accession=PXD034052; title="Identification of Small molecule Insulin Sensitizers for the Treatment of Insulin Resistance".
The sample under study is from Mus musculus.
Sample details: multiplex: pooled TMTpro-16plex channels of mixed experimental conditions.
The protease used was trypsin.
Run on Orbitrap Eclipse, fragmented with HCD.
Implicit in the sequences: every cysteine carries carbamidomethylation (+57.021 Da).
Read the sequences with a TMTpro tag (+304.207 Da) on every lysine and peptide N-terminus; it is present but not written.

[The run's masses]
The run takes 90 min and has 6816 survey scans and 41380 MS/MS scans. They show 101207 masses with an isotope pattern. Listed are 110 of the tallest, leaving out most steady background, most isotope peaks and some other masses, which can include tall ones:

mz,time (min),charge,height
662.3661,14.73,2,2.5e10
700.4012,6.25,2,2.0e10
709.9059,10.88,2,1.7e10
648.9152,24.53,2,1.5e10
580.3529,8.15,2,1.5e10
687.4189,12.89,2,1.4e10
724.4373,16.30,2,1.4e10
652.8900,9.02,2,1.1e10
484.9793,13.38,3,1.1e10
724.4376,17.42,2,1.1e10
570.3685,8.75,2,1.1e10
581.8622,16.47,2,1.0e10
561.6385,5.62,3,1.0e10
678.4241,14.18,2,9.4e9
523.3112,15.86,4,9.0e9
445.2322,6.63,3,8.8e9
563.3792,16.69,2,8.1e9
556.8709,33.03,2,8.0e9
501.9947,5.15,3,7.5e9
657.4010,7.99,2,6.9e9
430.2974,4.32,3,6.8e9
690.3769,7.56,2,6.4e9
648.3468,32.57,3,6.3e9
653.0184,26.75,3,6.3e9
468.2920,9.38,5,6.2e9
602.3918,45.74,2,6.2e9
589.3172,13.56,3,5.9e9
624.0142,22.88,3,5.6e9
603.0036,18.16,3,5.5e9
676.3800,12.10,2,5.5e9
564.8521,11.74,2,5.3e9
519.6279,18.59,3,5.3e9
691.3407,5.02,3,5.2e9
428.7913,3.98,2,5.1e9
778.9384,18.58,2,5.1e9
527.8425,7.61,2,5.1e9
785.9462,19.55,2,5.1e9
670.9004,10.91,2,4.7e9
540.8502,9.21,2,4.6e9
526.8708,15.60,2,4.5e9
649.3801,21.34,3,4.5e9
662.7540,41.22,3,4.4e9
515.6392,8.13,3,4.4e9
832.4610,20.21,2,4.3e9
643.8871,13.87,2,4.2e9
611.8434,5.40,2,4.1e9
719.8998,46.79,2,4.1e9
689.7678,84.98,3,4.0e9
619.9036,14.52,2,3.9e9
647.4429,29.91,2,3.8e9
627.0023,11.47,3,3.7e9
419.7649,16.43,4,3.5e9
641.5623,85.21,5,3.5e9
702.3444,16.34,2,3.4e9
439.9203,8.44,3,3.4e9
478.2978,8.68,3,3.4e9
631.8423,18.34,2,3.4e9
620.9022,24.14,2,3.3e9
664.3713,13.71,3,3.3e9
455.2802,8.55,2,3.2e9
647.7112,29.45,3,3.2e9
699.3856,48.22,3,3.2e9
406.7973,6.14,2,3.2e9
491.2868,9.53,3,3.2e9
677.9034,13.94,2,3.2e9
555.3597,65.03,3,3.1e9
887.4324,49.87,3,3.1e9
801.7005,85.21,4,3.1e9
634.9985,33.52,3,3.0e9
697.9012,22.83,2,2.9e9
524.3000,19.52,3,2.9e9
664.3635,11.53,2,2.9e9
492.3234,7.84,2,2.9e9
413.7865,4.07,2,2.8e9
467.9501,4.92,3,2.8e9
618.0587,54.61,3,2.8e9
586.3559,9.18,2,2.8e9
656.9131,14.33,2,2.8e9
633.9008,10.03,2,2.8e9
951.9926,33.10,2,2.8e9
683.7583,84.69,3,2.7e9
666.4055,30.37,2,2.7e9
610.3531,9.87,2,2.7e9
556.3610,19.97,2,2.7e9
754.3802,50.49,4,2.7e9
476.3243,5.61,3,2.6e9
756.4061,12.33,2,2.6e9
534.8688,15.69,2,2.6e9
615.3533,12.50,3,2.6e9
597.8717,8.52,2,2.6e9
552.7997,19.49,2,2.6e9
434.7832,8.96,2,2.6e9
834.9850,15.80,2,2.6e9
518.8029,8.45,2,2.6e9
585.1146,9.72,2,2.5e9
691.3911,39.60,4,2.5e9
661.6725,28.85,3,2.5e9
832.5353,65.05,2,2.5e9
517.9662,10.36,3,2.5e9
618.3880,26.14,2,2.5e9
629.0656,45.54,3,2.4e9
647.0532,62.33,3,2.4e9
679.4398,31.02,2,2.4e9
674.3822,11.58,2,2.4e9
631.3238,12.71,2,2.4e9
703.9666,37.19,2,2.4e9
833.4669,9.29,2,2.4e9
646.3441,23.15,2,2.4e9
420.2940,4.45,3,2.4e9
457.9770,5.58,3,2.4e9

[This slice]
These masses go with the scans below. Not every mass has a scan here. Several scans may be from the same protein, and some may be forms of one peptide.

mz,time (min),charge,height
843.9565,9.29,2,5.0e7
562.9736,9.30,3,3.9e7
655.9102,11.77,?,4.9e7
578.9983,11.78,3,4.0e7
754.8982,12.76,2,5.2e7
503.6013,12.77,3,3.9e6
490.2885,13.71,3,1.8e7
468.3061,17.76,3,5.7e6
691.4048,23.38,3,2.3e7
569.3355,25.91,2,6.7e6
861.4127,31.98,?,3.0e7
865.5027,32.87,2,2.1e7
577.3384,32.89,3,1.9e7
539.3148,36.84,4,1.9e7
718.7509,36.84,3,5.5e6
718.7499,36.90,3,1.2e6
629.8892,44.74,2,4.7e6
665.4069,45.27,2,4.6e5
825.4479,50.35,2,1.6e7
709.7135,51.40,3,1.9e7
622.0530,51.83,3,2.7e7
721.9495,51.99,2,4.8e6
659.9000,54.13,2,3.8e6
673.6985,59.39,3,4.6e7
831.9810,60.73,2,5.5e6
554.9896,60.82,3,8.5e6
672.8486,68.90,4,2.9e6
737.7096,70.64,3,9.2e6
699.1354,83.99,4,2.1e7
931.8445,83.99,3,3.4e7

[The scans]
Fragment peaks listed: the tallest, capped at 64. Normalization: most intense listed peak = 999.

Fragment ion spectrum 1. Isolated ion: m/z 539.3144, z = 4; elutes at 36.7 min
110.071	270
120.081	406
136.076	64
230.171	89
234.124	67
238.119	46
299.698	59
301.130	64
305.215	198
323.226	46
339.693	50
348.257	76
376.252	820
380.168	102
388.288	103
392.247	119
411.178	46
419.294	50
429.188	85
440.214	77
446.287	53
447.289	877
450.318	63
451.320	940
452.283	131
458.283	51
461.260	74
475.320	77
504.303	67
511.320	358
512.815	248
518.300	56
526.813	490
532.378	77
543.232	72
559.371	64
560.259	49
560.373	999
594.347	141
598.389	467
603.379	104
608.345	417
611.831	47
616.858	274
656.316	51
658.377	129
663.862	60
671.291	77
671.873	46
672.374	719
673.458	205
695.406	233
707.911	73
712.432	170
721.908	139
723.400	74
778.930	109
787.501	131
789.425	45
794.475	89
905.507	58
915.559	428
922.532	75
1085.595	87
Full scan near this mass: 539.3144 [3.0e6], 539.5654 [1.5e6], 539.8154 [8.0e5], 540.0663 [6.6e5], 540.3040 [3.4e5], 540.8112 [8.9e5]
Best hit: AALLNQHYQVNFK
Assignment confidence: almost certain
Source protein: Bifunctional glutamate/proline--tRNA ligase (Eprs1, Q8CGC7)
Peak annotations:
560.373  b3
451.320  y1
447.289  b2
376.252  b1
672.374  b9(2+)
526.813  b7(2+)
598.389  y2
915.559  b6
608.345  b8(2+)
120.081  F immonium
110.071  H immonium
695.406  y3-NH3
673.458  b4
305.215  tag ion
712.432  y3
721.908  b10(2+)
787.501  b5
778.930  b11(2+)
380.168  internal NQH
794.475  y4-NH3
1085.595  y6-NH3
429.188  internal QHY
532.378  a3
348.257  a1
922.532  y5-NH3
543.232  internal NQHY
136.076  Y immonium
301.130  internal HY
663.862  b9-NH3(2+)
299.698  y2(2+)
518.300  b7-NH3(2+)
419.294  a2
611.831  y7-NH3(2+)
789.425  y10-NH3(2+)

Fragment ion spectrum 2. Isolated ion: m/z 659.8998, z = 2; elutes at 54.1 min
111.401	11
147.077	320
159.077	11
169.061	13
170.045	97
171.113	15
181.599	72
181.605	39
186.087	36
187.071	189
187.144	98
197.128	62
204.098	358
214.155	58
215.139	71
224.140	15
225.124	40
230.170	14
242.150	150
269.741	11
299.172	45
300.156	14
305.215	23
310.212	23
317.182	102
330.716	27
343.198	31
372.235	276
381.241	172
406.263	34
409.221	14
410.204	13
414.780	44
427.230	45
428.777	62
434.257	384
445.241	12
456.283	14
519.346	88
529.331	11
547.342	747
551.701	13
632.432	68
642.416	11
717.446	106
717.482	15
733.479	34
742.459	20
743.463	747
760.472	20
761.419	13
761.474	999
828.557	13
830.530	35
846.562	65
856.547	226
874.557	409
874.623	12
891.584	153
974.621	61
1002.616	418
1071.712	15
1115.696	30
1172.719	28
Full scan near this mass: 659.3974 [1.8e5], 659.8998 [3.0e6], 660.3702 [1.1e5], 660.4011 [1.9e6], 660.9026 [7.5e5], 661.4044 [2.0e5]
Best hit: EIITLQLGQ
Assignment confidence: almost certain
Source protein: Tubulin gamma-1 chain (Tubg1, P83887) (or a close relative)
Peak annotations:
761.474  b4
547.342  b2
743.463  b4-H2O
1002.616  b6
874.557  b5
434.257  b1
204.098  y2
147.077  y1
856.547  b5-H2O
187.071  y2-NH3
242.150  internal LQ
317.182  y3
187.144  internal IT-CO
519.346  a2
215.139  internal IT
632.432  a3
846.562  a5
197.128  internal IT-H2O
974.621  a6
214.155  internal LQ-CO
427.230  y4-H2O
299.172  y3-H2O
186.087  y2-H2O
733.479  a4
406.263  a1
343.198  internal TLQ
1115.696  b7
1172.719  b8
305.215  tag ion
171.113  internal LG
300.156  y3-NH3
456.283  internal ITLQ
445.241  y4
642.416  b3-H2O
529.331  b2-H2O

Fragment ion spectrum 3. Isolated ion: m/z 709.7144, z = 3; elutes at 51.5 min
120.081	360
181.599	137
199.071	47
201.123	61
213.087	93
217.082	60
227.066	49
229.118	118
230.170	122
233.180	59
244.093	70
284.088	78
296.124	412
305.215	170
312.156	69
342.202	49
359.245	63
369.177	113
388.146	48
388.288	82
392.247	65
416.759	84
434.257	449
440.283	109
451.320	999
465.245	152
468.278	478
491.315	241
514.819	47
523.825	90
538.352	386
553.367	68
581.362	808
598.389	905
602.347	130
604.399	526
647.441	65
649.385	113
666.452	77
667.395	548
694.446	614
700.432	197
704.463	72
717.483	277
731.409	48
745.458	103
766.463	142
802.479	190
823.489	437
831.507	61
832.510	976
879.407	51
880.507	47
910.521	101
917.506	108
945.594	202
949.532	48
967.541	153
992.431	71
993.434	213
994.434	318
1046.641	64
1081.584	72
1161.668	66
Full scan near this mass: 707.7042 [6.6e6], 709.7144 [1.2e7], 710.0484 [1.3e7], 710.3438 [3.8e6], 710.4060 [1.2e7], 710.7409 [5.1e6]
Best hit: YLIESGNEDGFFK
Assignment confidence: almost certain
Source protein: Fibrillin-1 (Fbn1, Q61554)
Peak annotations:
451.320  y1
598.389  y2
581.362  b2
694.446  b3
468.278  b1
823.489  b4
120.081  F immonium
802.479  y4
305.215  tag ion
967.541  b6
440.283  a1
917.506  y5
745.458  y3
910.521  b5
666.452  a3
1081.584  b7
244.093  internal NE
553.367  a2
217.082  internal ES
388.146  internal ESGN
949.532  b6-H2O
199.071  internal ES-H2O

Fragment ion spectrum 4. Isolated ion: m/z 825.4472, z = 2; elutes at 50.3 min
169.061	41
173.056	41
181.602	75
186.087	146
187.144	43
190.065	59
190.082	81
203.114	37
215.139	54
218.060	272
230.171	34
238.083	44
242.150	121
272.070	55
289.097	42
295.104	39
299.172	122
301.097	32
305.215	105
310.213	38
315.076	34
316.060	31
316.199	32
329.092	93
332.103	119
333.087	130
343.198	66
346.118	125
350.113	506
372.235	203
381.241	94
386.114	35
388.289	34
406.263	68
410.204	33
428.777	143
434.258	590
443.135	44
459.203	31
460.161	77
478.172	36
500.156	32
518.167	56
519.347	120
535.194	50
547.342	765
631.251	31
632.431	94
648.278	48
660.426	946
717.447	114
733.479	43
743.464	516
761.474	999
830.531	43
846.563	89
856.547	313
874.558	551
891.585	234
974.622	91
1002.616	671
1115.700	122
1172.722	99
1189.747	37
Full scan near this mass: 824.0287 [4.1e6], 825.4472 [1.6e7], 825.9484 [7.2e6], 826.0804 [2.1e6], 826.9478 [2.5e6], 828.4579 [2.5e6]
Compared with scan 2, this peptide measures about 331.09 Da heavier. Recurring here: that scan's b1, b2, b4, b5, b6, b7 and b8. Shifted by that mass: scan 2's y1 to 478.172 (y4 here), y2 to 535.194 (y5 here), y3 to 648.278 (y6 here).
Best hit: EIITLQLGQCGN
Assignment confidence: almost certain
Source protein: Tubulin gamma-1 chain (Tubg1, P83887) (or a close relative)
Peak annotations:
761.474  b4
660.426  b3
547.342  b2
1002.616  b6
434.258  b1
874.558  b5
743.464  b4-H2O
350.113  y3
856.547  b5-H2O
218.060  internal CG
186.087  internal GQ
333.087  y3-NH3
346.118  internal GQC
1115.700  b7
299.172  internal QLG
242.150  internal LQ
519.347  a2
332.103  y3-H2O
305.215  tag ion
1172.722  b8
632.431  a3
974.622  a6
846.563  a5
190.082  y2
460.161  y4-H2O
406.263  a1
343.198  internal TLQ
190.065  internal CG-CO
518.167  y5-NH3
215.139  internal IT
535.194  y5
648.278  y6
733.479  a4
187.144  internal IT-CO
289.097  internal QC
173.056  y2-NH3
478.172  y4
459.203  internal LGQC
631.251  y6-NH3

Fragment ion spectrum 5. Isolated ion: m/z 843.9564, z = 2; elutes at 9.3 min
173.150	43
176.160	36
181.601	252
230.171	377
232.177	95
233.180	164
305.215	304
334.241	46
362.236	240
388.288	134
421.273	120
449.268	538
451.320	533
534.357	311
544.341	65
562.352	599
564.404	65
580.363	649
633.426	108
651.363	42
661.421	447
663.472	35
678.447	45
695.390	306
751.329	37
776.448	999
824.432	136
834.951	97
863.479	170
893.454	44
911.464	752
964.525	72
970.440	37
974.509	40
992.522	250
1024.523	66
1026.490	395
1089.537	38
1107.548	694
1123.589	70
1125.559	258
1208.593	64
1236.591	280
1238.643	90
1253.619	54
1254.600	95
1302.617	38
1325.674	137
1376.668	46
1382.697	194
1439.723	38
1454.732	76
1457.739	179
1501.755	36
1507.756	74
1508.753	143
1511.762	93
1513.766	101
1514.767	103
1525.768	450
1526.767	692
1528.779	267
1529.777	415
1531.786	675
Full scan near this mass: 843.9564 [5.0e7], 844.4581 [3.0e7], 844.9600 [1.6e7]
Best hit: GSIVDSEDEK
Assignment confidence: almost certain
Source protein: WASH complex subunit 2 (Washc2, Q6PGL7)
Peak annotations:
776.448  b5
911.464  y5
1107.548  b8
580.363  y2
562.352  b3
449.268  b2
451.320  y1
661.421  b4
1026.490  y6
534.357  a3
695.390  y3
305.215  tag ion
1236.591  b9
1125.559  y7
992.522  b7
362.236  b1
863.479  b6
1325.674  y9
824.432  y4
421.273  a2
633.426  a4
834.951  precursor-H2O(2+)
1238.643  y8
964.525  a7
544.341  b3-H2O
1208.593  a9
334.241  a1
893.454  y5-H2O
974.509  b7-H2O
1089.537  b8-H2O

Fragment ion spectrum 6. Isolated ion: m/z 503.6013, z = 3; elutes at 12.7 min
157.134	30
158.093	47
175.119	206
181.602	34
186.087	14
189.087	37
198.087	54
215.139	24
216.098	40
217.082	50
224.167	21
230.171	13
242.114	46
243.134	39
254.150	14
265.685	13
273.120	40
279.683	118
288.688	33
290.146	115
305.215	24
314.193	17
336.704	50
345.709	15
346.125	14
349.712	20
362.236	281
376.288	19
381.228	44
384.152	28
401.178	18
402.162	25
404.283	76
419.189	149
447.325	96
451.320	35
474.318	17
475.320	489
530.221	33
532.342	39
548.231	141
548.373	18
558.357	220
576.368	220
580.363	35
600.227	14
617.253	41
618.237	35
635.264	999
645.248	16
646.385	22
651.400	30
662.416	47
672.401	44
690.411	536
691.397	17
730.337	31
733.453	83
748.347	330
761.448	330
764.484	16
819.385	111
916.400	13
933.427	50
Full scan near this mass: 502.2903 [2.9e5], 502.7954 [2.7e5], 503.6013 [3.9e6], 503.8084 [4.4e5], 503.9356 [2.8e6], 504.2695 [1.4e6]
Best hit: GITNALSEEDR
Assignment confidence: almost certain
Source protein: Bifunctional glutamate/proline--tRNA ligase (Eprs1, Q8CGC7)
Peak annotations:
635.264  y5
690.411  b4
475.320  b2
748.347  y6
761.448  b5
362.236  b1
558.357  b3-H2O
576.368  b3
175.119  y1
419.189  y3
548.231  y4
290.146  y2
819.385  y7
447.325  a2
733.453  a5
198.087  internal TN-H2O
933.427  y8
217.082  internal SE
158.093  y1-NH3
662.416  a4
672.401  b4-H2O
617.253  y5-H2O
216.098  internal TN
273.120  y2-NH3
189.087  internal SE-CO
618.237  y5-NH3
530.221  y4-H2O
730.337  y6-H2O
402.162  y3-NH3
215.139  internal IT
305.215  tag ion
401.178  y3-H2O
548.373  a3
186.087  internal NA
346.125  internal SEE
916.400  y8-NH3

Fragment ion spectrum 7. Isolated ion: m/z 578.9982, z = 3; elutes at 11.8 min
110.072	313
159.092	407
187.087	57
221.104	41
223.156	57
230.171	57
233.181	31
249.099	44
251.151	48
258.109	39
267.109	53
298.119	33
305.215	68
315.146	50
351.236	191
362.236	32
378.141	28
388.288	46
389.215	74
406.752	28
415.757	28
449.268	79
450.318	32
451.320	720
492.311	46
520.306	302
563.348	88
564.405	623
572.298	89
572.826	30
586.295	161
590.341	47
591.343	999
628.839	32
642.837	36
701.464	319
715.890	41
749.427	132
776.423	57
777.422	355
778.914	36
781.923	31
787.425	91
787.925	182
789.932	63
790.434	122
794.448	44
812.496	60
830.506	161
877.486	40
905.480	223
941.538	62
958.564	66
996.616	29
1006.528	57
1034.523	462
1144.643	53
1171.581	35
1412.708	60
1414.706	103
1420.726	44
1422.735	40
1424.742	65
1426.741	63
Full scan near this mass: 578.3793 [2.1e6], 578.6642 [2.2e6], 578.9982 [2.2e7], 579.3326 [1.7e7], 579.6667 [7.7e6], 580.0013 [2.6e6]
Best hit: GSAAWQEHLK
Assignment confidence: almost certain
Source protein: Bifunctional glutamate/proline--tRNA ligase (Eprs1, Q8CGC7)
Peak annotations:
591.343  b4
451.320  y1
564.405  y2
1034.523  b7
159.092  W immonium
777.422  b5
701.464  y3
110.072  H immonium
520.306  b3
905.480  b6
351.236  y3(2+)
586.295  b8(2+)
830.506  y4
749.427  a5
563.348  a4
449.268  b2
305.215  tag ion
958.564  y5
941.538  y5-NH3
812.496  y4-H2O
1006.528  a7
223.156  internal HL-CO
267.109  internal EH
1144.643  y6
315.146  internal WQ
251.151  internal HL
492.311  a3
249.099  internal EH-H2O
877.486  a6
258.109  internal QE
642.837  b9(2+)
1171.581  b8
362.236  b1
572.826  y6(2+)
406.752  y4-H2O(2+)
415.757  y4(2+)

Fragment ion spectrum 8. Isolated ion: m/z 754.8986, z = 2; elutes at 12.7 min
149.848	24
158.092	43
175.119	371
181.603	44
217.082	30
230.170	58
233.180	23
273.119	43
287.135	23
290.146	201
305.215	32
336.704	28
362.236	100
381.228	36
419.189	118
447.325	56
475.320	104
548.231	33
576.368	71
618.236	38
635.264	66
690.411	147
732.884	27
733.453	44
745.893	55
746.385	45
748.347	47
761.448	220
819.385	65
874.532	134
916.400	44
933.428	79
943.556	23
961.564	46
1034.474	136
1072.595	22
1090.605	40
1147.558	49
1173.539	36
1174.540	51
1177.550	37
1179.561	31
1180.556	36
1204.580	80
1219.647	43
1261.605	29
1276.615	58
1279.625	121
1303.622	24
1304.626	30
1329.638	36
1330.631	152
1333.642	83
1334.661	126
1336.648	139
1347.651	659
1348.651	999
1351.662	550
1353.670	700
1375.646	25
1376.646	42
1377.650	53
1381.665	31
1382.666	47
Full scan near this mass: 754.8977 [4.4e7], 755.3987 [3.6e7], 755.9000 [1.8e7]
The same neutral mass as scan 6, in a different charge state and at about the same time. The peaks in common include scan 6's y1, y2, y3, y4, y5, y6, y7 and y8.
Best hit: GITNALSEEDR
Assignment confidence: almost certain
Source protein: Bifunctional glutamate/proline--tRNA ligase (Eprs1, Q8CGC7)
Peak annotations:
175.119  y1
761.448  b5
290.146  y2
690.411  b4
1034.474  y9
874.532  b6
419.189  y3
475.320  b2
362.236  b1
933.428  y8
576.368  b3
635.264  y5
819.385  y7
447.325  a2
745.893  precursor-H2O(2+)
1147.558  y10
748.347  y6
961.564  b7
746.385  precursor-NH3(2+)
916.400  y8-NH3
733.453  a5
158.092  y1-NH3
273.119  y2-NH3
1219.647  b9
1090.605  b8
618.236  y5-NH3
548.231  y4
305.215  tag ion
943.556  b7-H2O
287.135  internal TNA
1072.595  b8-H2O

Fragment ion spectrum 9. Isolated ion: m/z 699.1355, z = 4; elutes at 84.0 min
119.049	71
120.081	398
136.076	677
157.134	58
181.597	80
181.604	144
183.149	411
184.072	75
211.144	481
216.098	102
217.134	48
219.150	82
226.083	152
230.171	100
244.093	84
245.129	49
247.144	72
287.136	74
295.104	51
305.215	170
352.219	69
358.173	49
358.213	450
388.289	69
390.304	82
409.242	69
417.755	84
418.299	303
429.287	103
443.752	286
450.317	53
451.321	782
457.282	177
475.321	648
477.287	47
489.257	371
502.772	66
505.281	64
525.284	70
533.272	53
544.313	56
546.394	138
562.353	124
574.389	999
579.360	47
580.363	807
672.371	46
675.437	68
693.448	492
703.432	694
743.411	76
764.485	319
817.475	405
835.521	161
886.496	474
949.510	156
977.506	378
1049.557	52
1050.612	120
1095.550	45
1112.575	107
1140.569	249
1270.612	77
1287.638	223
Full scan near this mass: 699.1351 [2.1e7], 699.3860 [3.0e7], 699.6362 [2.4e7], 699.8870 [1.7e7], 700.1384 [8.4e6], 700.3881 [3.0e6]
Best hit: LGVENCYFPIFVSQAALEK
Assignment confidence: almost certain
Source protein: Bifunctional glutamate/proline--tRNA ligase (Eprs1, Q8CGC7)
Peak annotations:
574.389  b3
580.363  y2
451.321  y1
703.432  b4
136.076  Y immonium
475.321  b2
693.448  y3
211.144  internal PI
358.213  internal FPI
183.149  internal PI-CO
817.475  b5
120.081  F immonium
977.506  b6
764.485  y4
418.299  b1
1140.569  b7
1287.638  b8
457.282  internal PIFV
305.215  tag ion
835.521  y5
949.510  a6
226.083  internal EN-H2O
546.394  a3
562.353  y2-H2O
1050.612  y7
1112.575  a7
216.098  internal SQ
244.093  internal EN
219.150  internal FV-CO
390.304  a1
1270.612  b8-NH3
287.136  internal SQA
247.144  internal FV
675.437  y3-H2O
505.281  internal FPIF
544.313  internal PIFVS
245.129  internal FP
358.173  internal SQAA
217.134  internal FP-CO
672.371  internal PIFVSQ

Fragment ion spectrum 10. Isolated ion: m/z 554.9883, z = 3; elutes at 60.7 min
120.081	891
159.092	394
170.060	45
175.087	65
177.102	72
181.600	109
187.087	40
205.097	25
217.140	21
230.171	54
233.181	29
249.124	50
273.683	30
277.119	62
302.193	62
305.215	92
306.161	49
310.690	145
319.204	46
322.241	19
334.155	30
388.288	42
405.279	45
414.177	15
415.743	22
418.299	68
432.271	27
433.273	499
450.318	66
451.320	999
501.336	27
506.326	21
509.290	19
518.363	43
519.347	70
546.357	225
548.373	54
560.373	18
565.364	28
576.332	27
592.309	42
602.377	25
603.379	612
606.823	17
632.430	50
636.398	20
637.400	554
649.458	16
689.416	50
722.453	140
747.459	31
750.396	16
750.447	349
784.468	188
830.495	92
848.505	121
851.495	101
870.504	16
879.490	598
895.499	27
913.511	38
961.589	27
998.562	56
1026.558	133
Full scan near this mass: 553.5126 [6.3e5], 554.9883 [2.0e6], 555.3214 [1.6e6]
Best hit: QIGFEFWK
Assignment confidence: almost certain
Source protein: Tubulin gamma-1 chain (Tubg1, P83887) (or a close relative)
Peak annotations:
451.320  y1
120.081  F immonium
603.379  b3
879.490  b5
637.400  y2
433.273  b1
159.092  W immonium
750.447  b4
546.357  b2
784.468  y3
310.690  y2-NH3(2+)
722.453  a4
1026.558  b6
851.495  a5
305.215  tag ion
177.102  internal GF-CO
277.119  internal FE
998.562  a6
249.124  internal FE-CO
306.161  internal FW-CO
319.204  y2(2+)
405.279  a1
518.363  a2
913.511  y4
334.155  internal FW
895.499  y4-H2O
205.097  internal GF

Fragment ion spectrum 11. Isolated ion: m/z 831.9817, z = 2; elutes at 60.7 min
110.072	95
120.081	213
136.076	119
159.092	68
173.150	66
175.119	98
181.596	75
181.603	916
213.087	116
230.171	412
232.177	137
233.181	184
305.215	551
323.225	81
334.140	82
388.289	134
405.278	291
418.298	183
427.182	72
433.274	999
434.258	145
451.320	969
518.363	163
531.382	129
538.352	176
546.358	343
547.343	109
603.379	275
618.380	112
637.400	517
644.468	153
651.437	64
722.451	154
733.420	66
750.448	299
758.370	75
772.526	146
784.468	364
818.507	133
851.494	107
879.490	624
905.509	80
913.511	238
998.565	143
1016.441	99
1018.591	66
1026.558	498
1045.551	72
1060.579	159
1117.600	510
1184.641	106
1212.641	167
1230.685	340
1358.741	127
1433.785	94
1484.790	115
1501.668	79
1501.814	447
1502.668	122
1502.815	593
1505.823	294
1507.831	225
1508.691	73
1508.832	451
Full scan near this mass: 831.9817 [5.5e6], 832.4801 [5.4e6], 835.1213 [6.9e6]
The same neutral mass as scan 10, in a different charge state and at about the same time. Shared peaks include that scan's b3, b4, b5, b6, y1, y2, y3 and y4.
Best hit: QIGFEFWK
Assignment confidence: almost certain
Source protein: Tubulin gamma-1 chain (Tubg1, P83887) (or a close relative)
Peak annotations:
433.274  b1
451.320  y1
879.490  b5
305.215  tag ion
637.400  y2
1117.600  y6
1026.558  b6
784.468  y3
546.358  b2
1230.685  y7
750.448  b4
405.278  a1
603.379  b3
913.511  y4
120.081  F immonium
1212.641  b7
518.363  a2
1060.579  y5
722.451  a4
998.565  a6
851.494  a5
1184.641  a7
334.140  internal GFE
159.092  W immonium
733.420  b4-NH3

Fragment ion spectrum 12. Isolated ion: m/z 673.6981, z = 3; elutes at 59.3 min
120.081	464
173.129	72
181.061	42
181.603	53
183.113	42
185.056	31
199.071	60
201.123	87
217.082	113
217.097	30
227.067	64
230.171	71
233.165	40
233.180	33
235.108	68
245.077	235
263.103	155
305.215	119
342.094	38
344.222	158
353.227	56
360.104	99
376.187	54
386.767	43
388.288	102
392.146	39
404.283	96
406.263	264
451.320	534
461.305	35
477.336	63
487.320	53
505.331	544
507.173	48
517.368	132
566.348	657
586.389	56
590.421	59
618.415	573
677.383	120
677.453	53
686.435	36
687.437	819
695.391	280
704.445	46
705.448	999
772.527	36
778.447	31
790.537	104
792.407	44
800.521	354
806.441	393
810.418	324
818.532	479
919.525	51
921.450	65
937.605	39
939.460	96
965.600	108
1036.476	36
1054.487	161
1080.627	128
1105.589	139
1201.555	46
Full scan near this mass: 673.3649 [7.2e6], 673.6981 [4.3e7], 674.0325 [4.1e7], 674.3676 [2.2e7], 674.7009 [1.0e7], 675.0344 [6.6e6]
Best hit: TVLSLFDEDEDK
Assignment confidence: almost certain
Source protein: WASH complex subunit 2 (Washc2, Q6PGL7)
Peak annotations:
705.448  b4
687.437  b4-H2O
566.348  y2
618.415  b3
505.331  b2
451.320  y1
818.532  b5
120.081  F immonium
800.521  b5-H2O
810.418  y4
695.391  y3
406.263  b1
245.077  internal DE
1054.487  y6
263.103  internal FD
1080.627  b7
677.383  y3-H2O
305.215  tag ion
217.082  internal DE-CO
965.600  b6
790.537  a5
360.104  internal DED
939.460  y5
201.123  internal LS
173.129  internal LS-CO
235.108  internal FD-CO
921.450  y5-H2O
227.067  internal DE-H2O
477.336  a2
590.421  a3
376.187  internal LFD
487.320  b2-H2O
677.453  a4
507.173  internal FDED
1201.555  y7
792.407  y4-H2O
183.113  internal LS-H2O
392.146  internal FDE
937.605  a6
342.094  internal DED-H2O
1036.476  y6-H2O

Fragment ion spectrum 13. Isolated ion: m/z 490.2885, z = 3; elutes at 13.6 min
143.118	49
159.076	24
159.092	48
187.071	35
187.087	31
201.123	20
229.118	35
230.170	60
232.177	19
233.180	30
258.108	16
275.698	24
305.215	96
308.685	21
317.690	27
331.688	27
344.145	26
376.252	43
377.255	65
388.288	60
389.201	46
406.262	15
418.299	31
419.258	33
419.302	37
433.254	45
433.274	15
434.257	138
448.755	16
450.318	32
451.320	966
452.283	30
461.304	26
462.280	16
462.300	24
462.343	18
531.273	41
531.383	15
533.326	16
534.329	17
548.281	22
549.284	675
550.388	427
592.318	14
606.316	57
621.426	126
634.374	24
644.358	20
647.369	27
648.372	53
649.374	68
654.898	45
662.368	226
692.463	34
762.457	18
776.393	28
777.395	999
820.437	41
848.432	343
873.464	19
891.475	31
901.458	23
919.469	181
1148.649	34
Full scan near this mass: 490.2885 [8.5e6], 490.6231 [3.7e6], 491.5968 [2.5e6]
Best hit: EDIDAAVK
Assignment confidence: almost certain
Source protein: Bifunctional glutamate/proline--tRNA ligase (Eprs1, Q8CGC7)
Peak annotations:
777.395  b4
451.320  y1
549.284  b2
550.388  y2
848.432  b5
662.368  b3
919.469  b6
434.257  b1
621.426  y3
305.215  tag ion
820.437  a5
531.273  b2-H2O
229.118  internal DI
187.071  internal DA
692.463  y4
891.475  a6
344.145  internal DID
634.374  a3
159.076  internal DA-CO
275.698  y2(2+)
901.458  b6-H2O
644.358  b3-H2O
201.123  internal DI-CO
258.108  internal DAA
406.262  a1

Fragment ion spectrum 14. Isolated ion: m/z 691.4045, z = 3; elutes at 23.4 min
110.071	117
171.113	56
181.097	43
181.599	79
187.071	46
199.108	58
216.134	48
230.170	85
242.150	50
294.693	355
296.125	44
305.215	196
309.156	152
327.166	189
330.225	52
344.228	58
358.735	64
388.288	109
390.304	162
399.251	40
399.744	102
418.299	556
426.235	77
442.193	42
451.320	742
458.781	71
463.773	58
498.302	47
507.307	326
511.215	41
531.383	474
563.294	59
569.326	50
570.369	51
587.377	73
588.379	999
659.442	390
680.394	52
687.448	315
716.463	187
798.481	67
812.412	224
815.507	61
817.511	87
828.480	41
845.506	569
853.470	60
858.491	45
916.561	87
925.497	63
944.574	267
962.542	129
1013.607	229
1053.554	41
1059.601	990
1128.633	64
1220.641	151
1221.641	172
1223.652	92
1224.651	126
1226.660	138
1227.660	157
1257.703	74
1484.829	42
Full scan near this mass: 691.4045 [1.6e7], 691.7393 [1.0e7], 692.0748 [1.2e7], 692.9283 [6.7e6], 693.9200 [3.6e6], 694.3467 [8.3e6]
Best hit: IIQGEVDPTQVHK
Assignment confidence: almost certain
Source protein: Tubulin gamma-1 chain (Tubg1, P83887) (or a close relative)
Peak annotations:
588.379  y2
1059.601  b7
451.320  y1
845.506  b5
418.299  b1
531.383  b2
659.442  b3
294.693  y2(2+)
507.307  y6(2+)
687.448  y3
944.574  b6
1013.607  y6
305.215  tag ion
327.166  internal PTQ
716.463  b4
390.304  a1
309.156  internal PTQ-H2O
110.071  H immonium
399.744  y4-NH3(2+)
817.511  a5
916.561  y5
426.235  internal PTQV
1257.703  b9
458.781  y5(2+)
798.481  y4-NH3
1128.633  y7
815.507  y4
563.294  internal PTQVH
199.108  internal PT
344.228  y3(2+)
171.113  internal PT-CO
570.369  y2-H2O
242.150  internal IQ
498.302  y6-H2O(2+)
187.071  internal GE
181.097  internal PT-H2O
442.193  internal DPTQ
1484.829  b11
828.480  b5-NH3

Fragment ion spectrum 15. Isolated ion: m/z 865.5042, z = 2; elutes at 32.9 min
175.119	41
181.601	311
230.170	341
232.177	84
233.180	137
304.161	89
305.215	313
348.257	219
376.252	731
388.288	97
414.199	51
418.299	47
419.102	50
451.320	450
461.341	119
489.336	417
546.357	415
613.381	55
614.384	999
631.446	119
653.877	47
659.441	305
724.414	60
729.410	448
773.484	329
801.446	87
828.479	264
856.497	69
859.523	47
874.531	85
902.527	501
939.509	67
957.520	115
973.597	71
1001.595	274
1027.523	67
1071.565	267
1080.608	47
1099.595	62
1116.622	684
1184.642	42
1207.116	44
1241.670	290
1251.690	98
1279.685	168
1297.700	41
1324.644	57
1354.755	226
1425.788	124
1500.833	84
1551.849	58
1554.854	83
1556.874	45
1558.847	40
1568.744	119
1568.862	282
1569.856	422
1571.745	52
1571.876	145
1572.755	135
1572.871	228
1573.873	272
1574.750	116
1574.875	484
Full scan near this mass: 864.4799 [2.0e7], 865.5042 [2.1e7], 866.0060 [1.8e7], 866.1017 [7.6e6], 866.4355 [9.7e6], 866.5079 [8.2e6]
Best hit: ALGLNEVDYK
Assignment confidence: almost certain
Source protein: Unconventional myosin-VI (Myo6, Q64331)
Peak annotations:
614.384  y2
376.252  b1
1116.622  b8
902.527  b6
451.320  y1
729.410  y3
489.336  b2
546.357  b3
773.484  b5
305.215  tag ion
659.441  b4
1241.670  y8
1001.595  b7
1071.565  y6
828.479  y4
1354.755  y9
348.257  a1
1279.685  b9
631.446  a4
461.341  a2
957.520  y5
1251.690  a9
874.531  a6
973.597  a7
856.497  precursor-H2O(2+)
939.509  y5-H2O
1099.595  b8-NH3
414.199  internal GLNE
1184.642  y7

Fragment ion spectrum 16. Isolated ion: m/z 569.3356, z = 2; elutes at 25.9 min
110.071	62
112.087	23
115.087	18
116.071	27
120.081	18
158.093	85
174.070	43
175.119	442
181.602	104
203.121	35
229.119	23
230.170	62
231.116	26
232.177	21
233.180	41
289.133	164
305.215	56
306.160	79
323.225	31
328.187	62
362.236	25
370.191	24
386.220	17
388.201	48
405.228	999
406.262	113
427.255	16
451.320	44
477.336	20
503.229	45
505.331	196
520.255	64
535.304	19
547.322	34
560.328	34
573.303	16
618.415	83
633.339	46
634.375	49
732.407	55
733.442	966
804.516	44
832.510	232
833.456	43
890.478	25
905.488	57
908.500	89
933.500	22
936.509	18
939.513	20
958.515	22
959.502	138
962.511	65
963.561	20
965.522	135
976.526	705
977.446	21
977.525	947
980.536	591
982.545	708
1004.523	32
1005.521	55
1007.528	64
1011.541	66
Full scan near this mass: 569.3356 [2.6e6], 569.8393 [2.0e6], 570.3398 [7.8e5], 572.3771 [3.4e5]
Best hit: TVLDVMR
Assignment confidence: almost certain
Source protein: Tubulin gamma-1 chain (Tubg1, P83887) (or a close relative)
Peak annotations:
405.228  y3
733.442  b4
175.119  y1
832.510  b5
505.331  b2
289.133  y2-NH3
406.262  b1
158.093  y1-NH3
618.415  b3
306.160  y2
520.255  y4
328.187  internal VLD
305.215  tag ion
732.407  y6
388.201  y3-NH3
633.339  y5
503.229  y4-NH3
804.516  a5
203.121  internal VM-CO
560.328  precursor-H2O(2+)
231.116  internal VM
229.119  internal LD
112.087  R-NH3 immonium
477.336  a2
427.255  internal VLDV

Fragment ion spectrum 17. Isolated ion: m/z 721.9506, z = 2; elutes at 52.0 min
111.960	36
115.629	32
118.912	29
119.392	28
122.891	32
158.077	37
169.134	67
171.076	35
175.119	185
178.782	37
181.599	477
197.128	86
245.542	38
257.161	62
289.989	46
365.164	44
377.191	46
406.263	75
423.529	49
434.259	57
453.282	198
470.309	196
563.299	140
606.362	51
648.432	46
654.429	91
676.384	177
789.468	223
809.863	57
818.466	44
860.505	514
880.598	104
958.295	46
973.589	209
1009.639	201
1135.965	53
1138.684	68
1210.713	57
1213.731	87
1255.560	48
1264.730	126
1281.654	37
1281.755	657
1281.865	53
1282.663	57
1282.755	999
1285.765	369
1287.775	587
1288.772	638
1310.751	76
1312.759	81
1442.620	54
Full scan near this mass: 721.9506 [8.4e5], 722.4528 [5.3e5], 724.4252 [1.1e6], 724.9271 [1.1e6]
Best hit: EELLAIPVVR
Assignment confidence: almost certain
Source protein: Bifunctional glutamate/proline--tRNA ligase (Eprs1, Q8CGC7)
Peak annotations:
860.505  b5
789.468  b4
973.589  b6
1009.639  y9
453.282  y4-NH3
470.309  y4
175.119  y1
676.384  b3
563.299  b2
880.598  y8
654.429  y6
406.263  a1
257.161  y2-NH3
434.259  b1

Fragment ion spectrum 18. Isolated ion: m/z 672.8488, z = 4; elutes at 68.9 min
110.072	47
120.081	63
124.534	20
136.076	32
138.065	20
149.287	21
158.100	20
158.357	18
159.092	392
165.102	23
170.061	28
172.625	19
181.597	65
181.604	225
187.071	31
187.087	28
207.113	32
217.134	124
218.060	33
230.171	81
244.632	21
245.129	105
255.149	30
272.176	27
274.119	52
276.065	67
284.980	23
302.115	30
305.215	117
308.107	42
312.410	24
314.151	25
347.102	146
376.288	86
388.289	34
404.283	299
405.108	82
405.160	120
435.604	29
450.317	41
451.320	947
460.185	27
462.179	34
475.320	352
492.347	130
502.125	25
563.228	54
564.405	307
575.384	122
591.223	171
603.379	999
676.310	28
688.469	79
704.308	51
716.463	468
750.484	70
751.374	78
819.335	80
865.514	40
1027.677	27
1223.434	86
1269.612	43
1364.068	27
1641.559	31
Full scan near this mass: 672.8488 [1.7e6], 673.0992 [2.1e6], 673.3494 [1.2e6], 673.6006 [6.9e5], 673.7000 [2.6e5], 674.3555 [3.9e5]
Best hit: VAQIPFCGEIDCEDWIK
Assignment confidence: almost certain
Source protein: Bifunctional glutamate/proline--tRNA ligase (Eprs1, Q8CGC7)
Peak annotations:
603.379  b3
451.320  y1
716.463  b4
159.092  W immonium
475.320  b2
564.405  y2
404.283  b1
591.223  internal PFCGE
347.102  internal CGE
217.134  internal PF-CO
575.384  a3
405.160  internal PFC
305.215  tag ion
245.129  internal PF
376.288  a1
405.108  internal DCE
688.469  a4
750.484  y3
276.065  internal DC
120.081  F immonium
274.119  internal DW-CO
704.308  internal PFCGEI
1269.612  y7
308.107  internal FC
865.514  y4
462.179  internal PFCG
218.060  internal CG
187.071  internal GE
302.115  internal DW
460.185  internal CGEI

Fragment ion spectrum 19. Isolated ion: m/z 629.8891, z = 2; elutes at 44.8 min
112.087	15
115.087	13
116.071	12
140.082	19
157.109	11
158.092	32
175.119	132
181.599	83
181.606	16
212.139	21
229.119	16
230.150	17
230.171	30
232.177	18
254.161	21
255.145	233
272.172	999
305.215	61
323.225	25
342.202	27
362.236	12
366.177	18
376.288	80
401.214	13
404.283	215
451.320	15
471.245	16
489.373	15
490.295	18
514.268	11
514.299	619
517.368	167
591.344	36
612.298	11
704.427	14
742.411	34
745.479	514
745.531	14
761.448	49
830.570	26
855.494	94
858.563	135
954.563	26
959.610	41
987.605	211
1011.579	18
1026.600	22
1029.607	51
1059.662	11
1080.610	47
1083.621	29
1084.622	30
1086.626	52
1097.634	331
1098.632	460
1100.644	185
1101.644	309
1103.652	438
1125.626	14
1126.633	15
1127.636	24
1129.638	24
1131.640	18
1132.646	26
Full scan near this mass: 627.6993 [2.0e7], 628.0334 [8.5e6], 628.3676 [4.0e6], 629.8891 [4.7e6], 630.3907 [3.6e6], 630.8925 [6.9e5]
Best hit: VLLDLEPR
Assignment confidence: almost certain
Source protein: Tubulin gamma-1 chain (Tubg1, P83887) (or a close relative)
Peak annotations:
272.172  y2
514.299  y4
745.479  b4
255.145  y2-NH3
404.283  b1
987.605  b6
517.368  b2
858.563  b5
175.119  y1
855.494  y7
376.288  a1
305.215  tag ion
959.610  a6
742.411  y6
158.092  y1-NH3
342.202  internal LLD
830.570  a5
254.161  y2-H2O
471.245  internal LDLE
229.119  internal LD
489.373  a2
112.087  R-NH3 immonium
401.214  y3
157.109  y1-H2O
612.298  y5-NH3

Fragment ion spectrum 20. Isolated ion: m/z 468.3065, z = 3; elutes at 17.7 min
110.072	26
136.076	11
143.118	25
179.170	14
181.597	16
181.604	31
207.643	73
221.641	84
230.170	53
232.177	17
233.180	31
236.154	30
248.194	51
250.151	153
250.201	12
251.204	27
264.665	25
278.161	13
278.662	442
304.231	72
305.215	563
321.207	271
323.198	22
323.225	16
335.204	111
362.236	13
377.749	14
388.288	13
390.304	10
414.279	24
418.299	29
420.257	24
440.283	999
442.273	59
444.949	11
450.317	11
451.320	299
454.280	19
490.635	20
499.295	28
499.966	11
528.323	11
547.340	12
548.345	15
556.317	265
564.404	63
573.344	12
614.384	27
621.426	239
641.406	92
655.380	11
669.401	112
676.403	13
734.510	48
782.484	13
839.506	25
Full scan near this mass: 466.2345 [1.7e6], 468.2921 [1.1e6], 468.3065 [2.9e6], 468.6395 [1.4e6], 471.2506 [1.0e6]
Best hit: HGGLLGIK
Assignment confidence: almost certain
Source protein: B-TFIID TATA-box binding protein associated factor 1 (Btaf1, E9QAE3)
Peak annotations:
305.215  tag ion
278.662  b3(2+)
451.320  y1
556.317  b3
621.426  y3
250.151  b2(2+)
669.401  b4
335.204  b4(2+)
641.406  a4
221.641  b1(2+)
564.404  y2
442.273  b1
734.510  y4
499.295  b2
110.072  H immonium
839.506  b6
414.279  a1
420.257  b6(2+)
782.484  b5
528.323  a3

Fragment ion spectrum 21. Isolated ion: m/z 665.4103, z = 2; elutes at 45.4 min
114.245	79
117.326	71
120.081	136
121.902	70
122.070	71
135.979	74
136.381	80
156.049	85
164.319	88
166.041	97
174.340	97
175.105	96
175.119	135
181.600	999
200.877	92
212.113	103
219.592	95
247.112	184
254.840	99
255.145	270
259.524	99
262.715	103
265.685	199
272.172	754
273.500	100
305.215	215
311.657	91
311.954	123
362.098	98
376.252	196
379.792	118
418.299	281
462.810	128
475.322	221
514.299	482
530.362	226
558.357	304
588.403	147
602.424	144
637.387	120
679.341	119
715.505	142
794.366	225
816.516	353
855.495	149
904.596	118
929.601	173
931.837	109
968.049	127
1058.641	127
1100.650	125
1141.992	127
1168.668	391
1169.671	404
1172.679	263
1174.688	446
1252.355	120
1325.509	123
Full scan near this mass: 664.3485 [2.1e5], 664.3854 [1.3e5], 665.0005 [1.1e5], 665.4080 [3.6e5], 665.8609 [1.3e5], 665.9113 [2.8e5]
Compared with scan 19, this peptide measures about 71.04 Da heavier. The peaks in common include that scan's y1, y2, y4 and y7. Moved by the same mass: scan 19's b1 to 475.322 (b2 here), b2 to 588.403 (b3 here), b4 to 816.516 (b5 here), b5 to 929.601 (b6 here), b6 to 1058.641 (b7 here).
Best hit: AVLLDLEPR
Assignment confidence: almost certain
Source protein: Tubulin gamma-1 chain (Tubg1, P83887) (or a close relative)
Peak annotations:
272.172  y2
514.299  y4
816.516  b5
255.145  y2-NH3
475.322  b2
305.215  tag ion
376.252  b1
929.601  b6
855.495  y7
588.403  b3
175.119  y1
1058.641  b7

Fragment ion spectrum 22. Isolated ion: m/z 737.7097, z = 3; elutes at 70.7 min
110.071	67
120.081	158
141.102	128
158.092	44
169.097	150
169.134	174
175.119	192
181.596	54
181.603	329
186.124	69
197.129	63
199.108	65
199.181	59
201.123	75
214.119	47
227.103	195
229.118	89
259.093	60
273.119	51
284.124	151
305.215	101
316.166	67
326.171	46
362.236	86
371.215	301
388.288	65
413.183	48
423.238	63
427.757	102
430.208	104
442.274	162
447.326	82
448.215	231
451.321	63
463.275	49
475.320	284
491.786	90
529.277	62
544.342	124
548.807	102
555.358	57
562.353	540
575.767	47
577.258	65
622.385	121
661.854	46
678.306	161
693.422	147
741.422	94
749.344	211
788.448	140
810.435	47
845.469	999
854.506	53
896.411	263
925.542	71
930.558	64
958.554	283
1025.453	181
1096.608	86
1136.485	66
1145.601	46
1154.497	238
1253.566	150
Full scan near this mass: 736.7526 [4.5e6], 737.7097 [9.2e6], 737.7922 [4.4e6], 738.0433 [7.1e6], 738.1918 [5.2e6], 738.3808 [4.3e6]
Best hit: GISPEGIVEEFATEGTDR
Assignment confidence: almost certain
Source protein: Tubulin gamma-1 chain (Tubg1, P83887) (or a close relative)
Peak annotations:
845.469  b6
562.353  b3
475.320  b2
958.554  b7
896.411  y8
1154.497  y10
448.215  y4
749.344  y7
227.103  internal PE
175.119  y1
1025.453  y9
678.306  y6
120.081  F immonium
284.124  internal PEG
1253.566  y11
788.448  b5
544.342  b3-H2O
430.208  y4-H2O
305.215  tag ion
229.118  internal VE
362.236  b1
447.326  a2
201.123  internal IS
1136.485  y10-H2O
577.258  y5
199.108  internal PE-CO
930.558  a7
259.093  internal EE
273.119  y2-NH3
158.092  y1-NH3

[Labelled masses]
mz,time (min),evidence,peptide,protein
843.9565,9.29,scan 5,GSIVDSEDEK,Washc2
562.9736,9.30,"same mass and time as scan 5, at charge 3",GSIVDSEDEK,Washc2
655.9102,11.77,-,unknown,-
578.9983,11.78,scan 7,GSAAWQEHLK,Eprs1
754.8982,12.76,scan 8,GITNALSEEDR,Eprs1
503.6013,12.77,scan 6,GITNALSEEDR,Eprs1
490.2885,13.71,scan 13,EDIDAAVK,Eprs1
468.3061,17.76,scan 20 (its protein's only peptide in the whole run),HGGLLGIK,Btaf1 (rests on one peptide)
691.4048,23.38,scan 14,IIQGEVDPTQVHK,Tubg1 (or a close relative)
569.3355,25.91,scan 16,TVLDVMR,Tubg1 (or a close relative)
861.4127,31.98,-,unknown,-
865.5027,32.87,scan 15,ALGLNEVDYK,Myo6
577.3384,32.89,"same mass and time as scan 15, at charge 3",ALGLNEVDYK,Myo6
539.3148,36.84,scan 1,AALLNQHYQVNFK,Eprs1
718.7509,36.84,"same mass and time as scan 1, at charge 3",AALLNQHYQVNFK,Eprs1
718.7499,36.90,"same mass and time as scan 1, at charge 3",AALLNQHYQVNFK,Eprs1
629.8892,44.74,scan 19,VLLDLEPR,Tubg1 (or a close relative)
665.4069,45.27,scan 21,AVLLDLEPR,Tubg1 (or a close relative)
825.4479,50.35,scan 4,EIITLQLGQCGN,Tubg1 (or a close relative)
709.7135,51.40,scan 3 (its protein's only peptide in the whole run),YLIESGNEDGFFK,Fbn1 (rests on one peptide)
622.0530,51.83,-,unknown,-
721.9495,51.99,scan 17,EELLAIPVVR,Eprs1
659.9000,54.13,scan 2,EIITLQLGQ,Tubg1 (or a close relative)
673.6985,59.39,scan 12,TVLSLFDEDEDK,Washc2
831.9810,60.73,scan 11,QIGFEFWK,Tubg1 (or a close relative)
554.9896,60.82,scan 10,QIGFEFWK,Tubg1 (or a close relative)
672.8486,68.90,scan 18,VAQIPFCGEIDCEDWIK,Eprs1
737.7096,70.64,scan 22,GISPEGIVEEFATEGTDR,Tubg1 (or a close relative)
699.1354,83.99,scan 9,LGVENCYFPIFVSQAALEK,Eprs1
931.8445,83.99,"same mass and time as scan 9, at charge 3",LGVENCYFPIFVSQAALEK,Eprs1

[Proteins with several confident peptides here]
- Scans 1, 6, 7, 8, 9, 13, 17 and 18: 7 peptides of Bifunctional glutamate/proline--tRNA ligase (Eprs1, Q8CGC7). These scans cover residues 130-139, 217-229, 775-782, 1071-1089, 1198-1207, 1310-1320 and 1442-1458 of its 1512 residues.
- Scans 2, 4, 10, 11, 14, 16, 19, 21 and 22: 8 peptides of Tubulin gamma-1 chain (Tubg1, P83887). These scans cover residues 4-23, 30-47, 64-72, 289-295 and 323-335 of its 451 residues. Each could also come from a close relative.
- Scans 5 and 12: 2 peptides of WASH complex subunit 2 (Washc2, Q6PGL7). These scans cover residues 215-224 and 795-806 of its 1334 residues.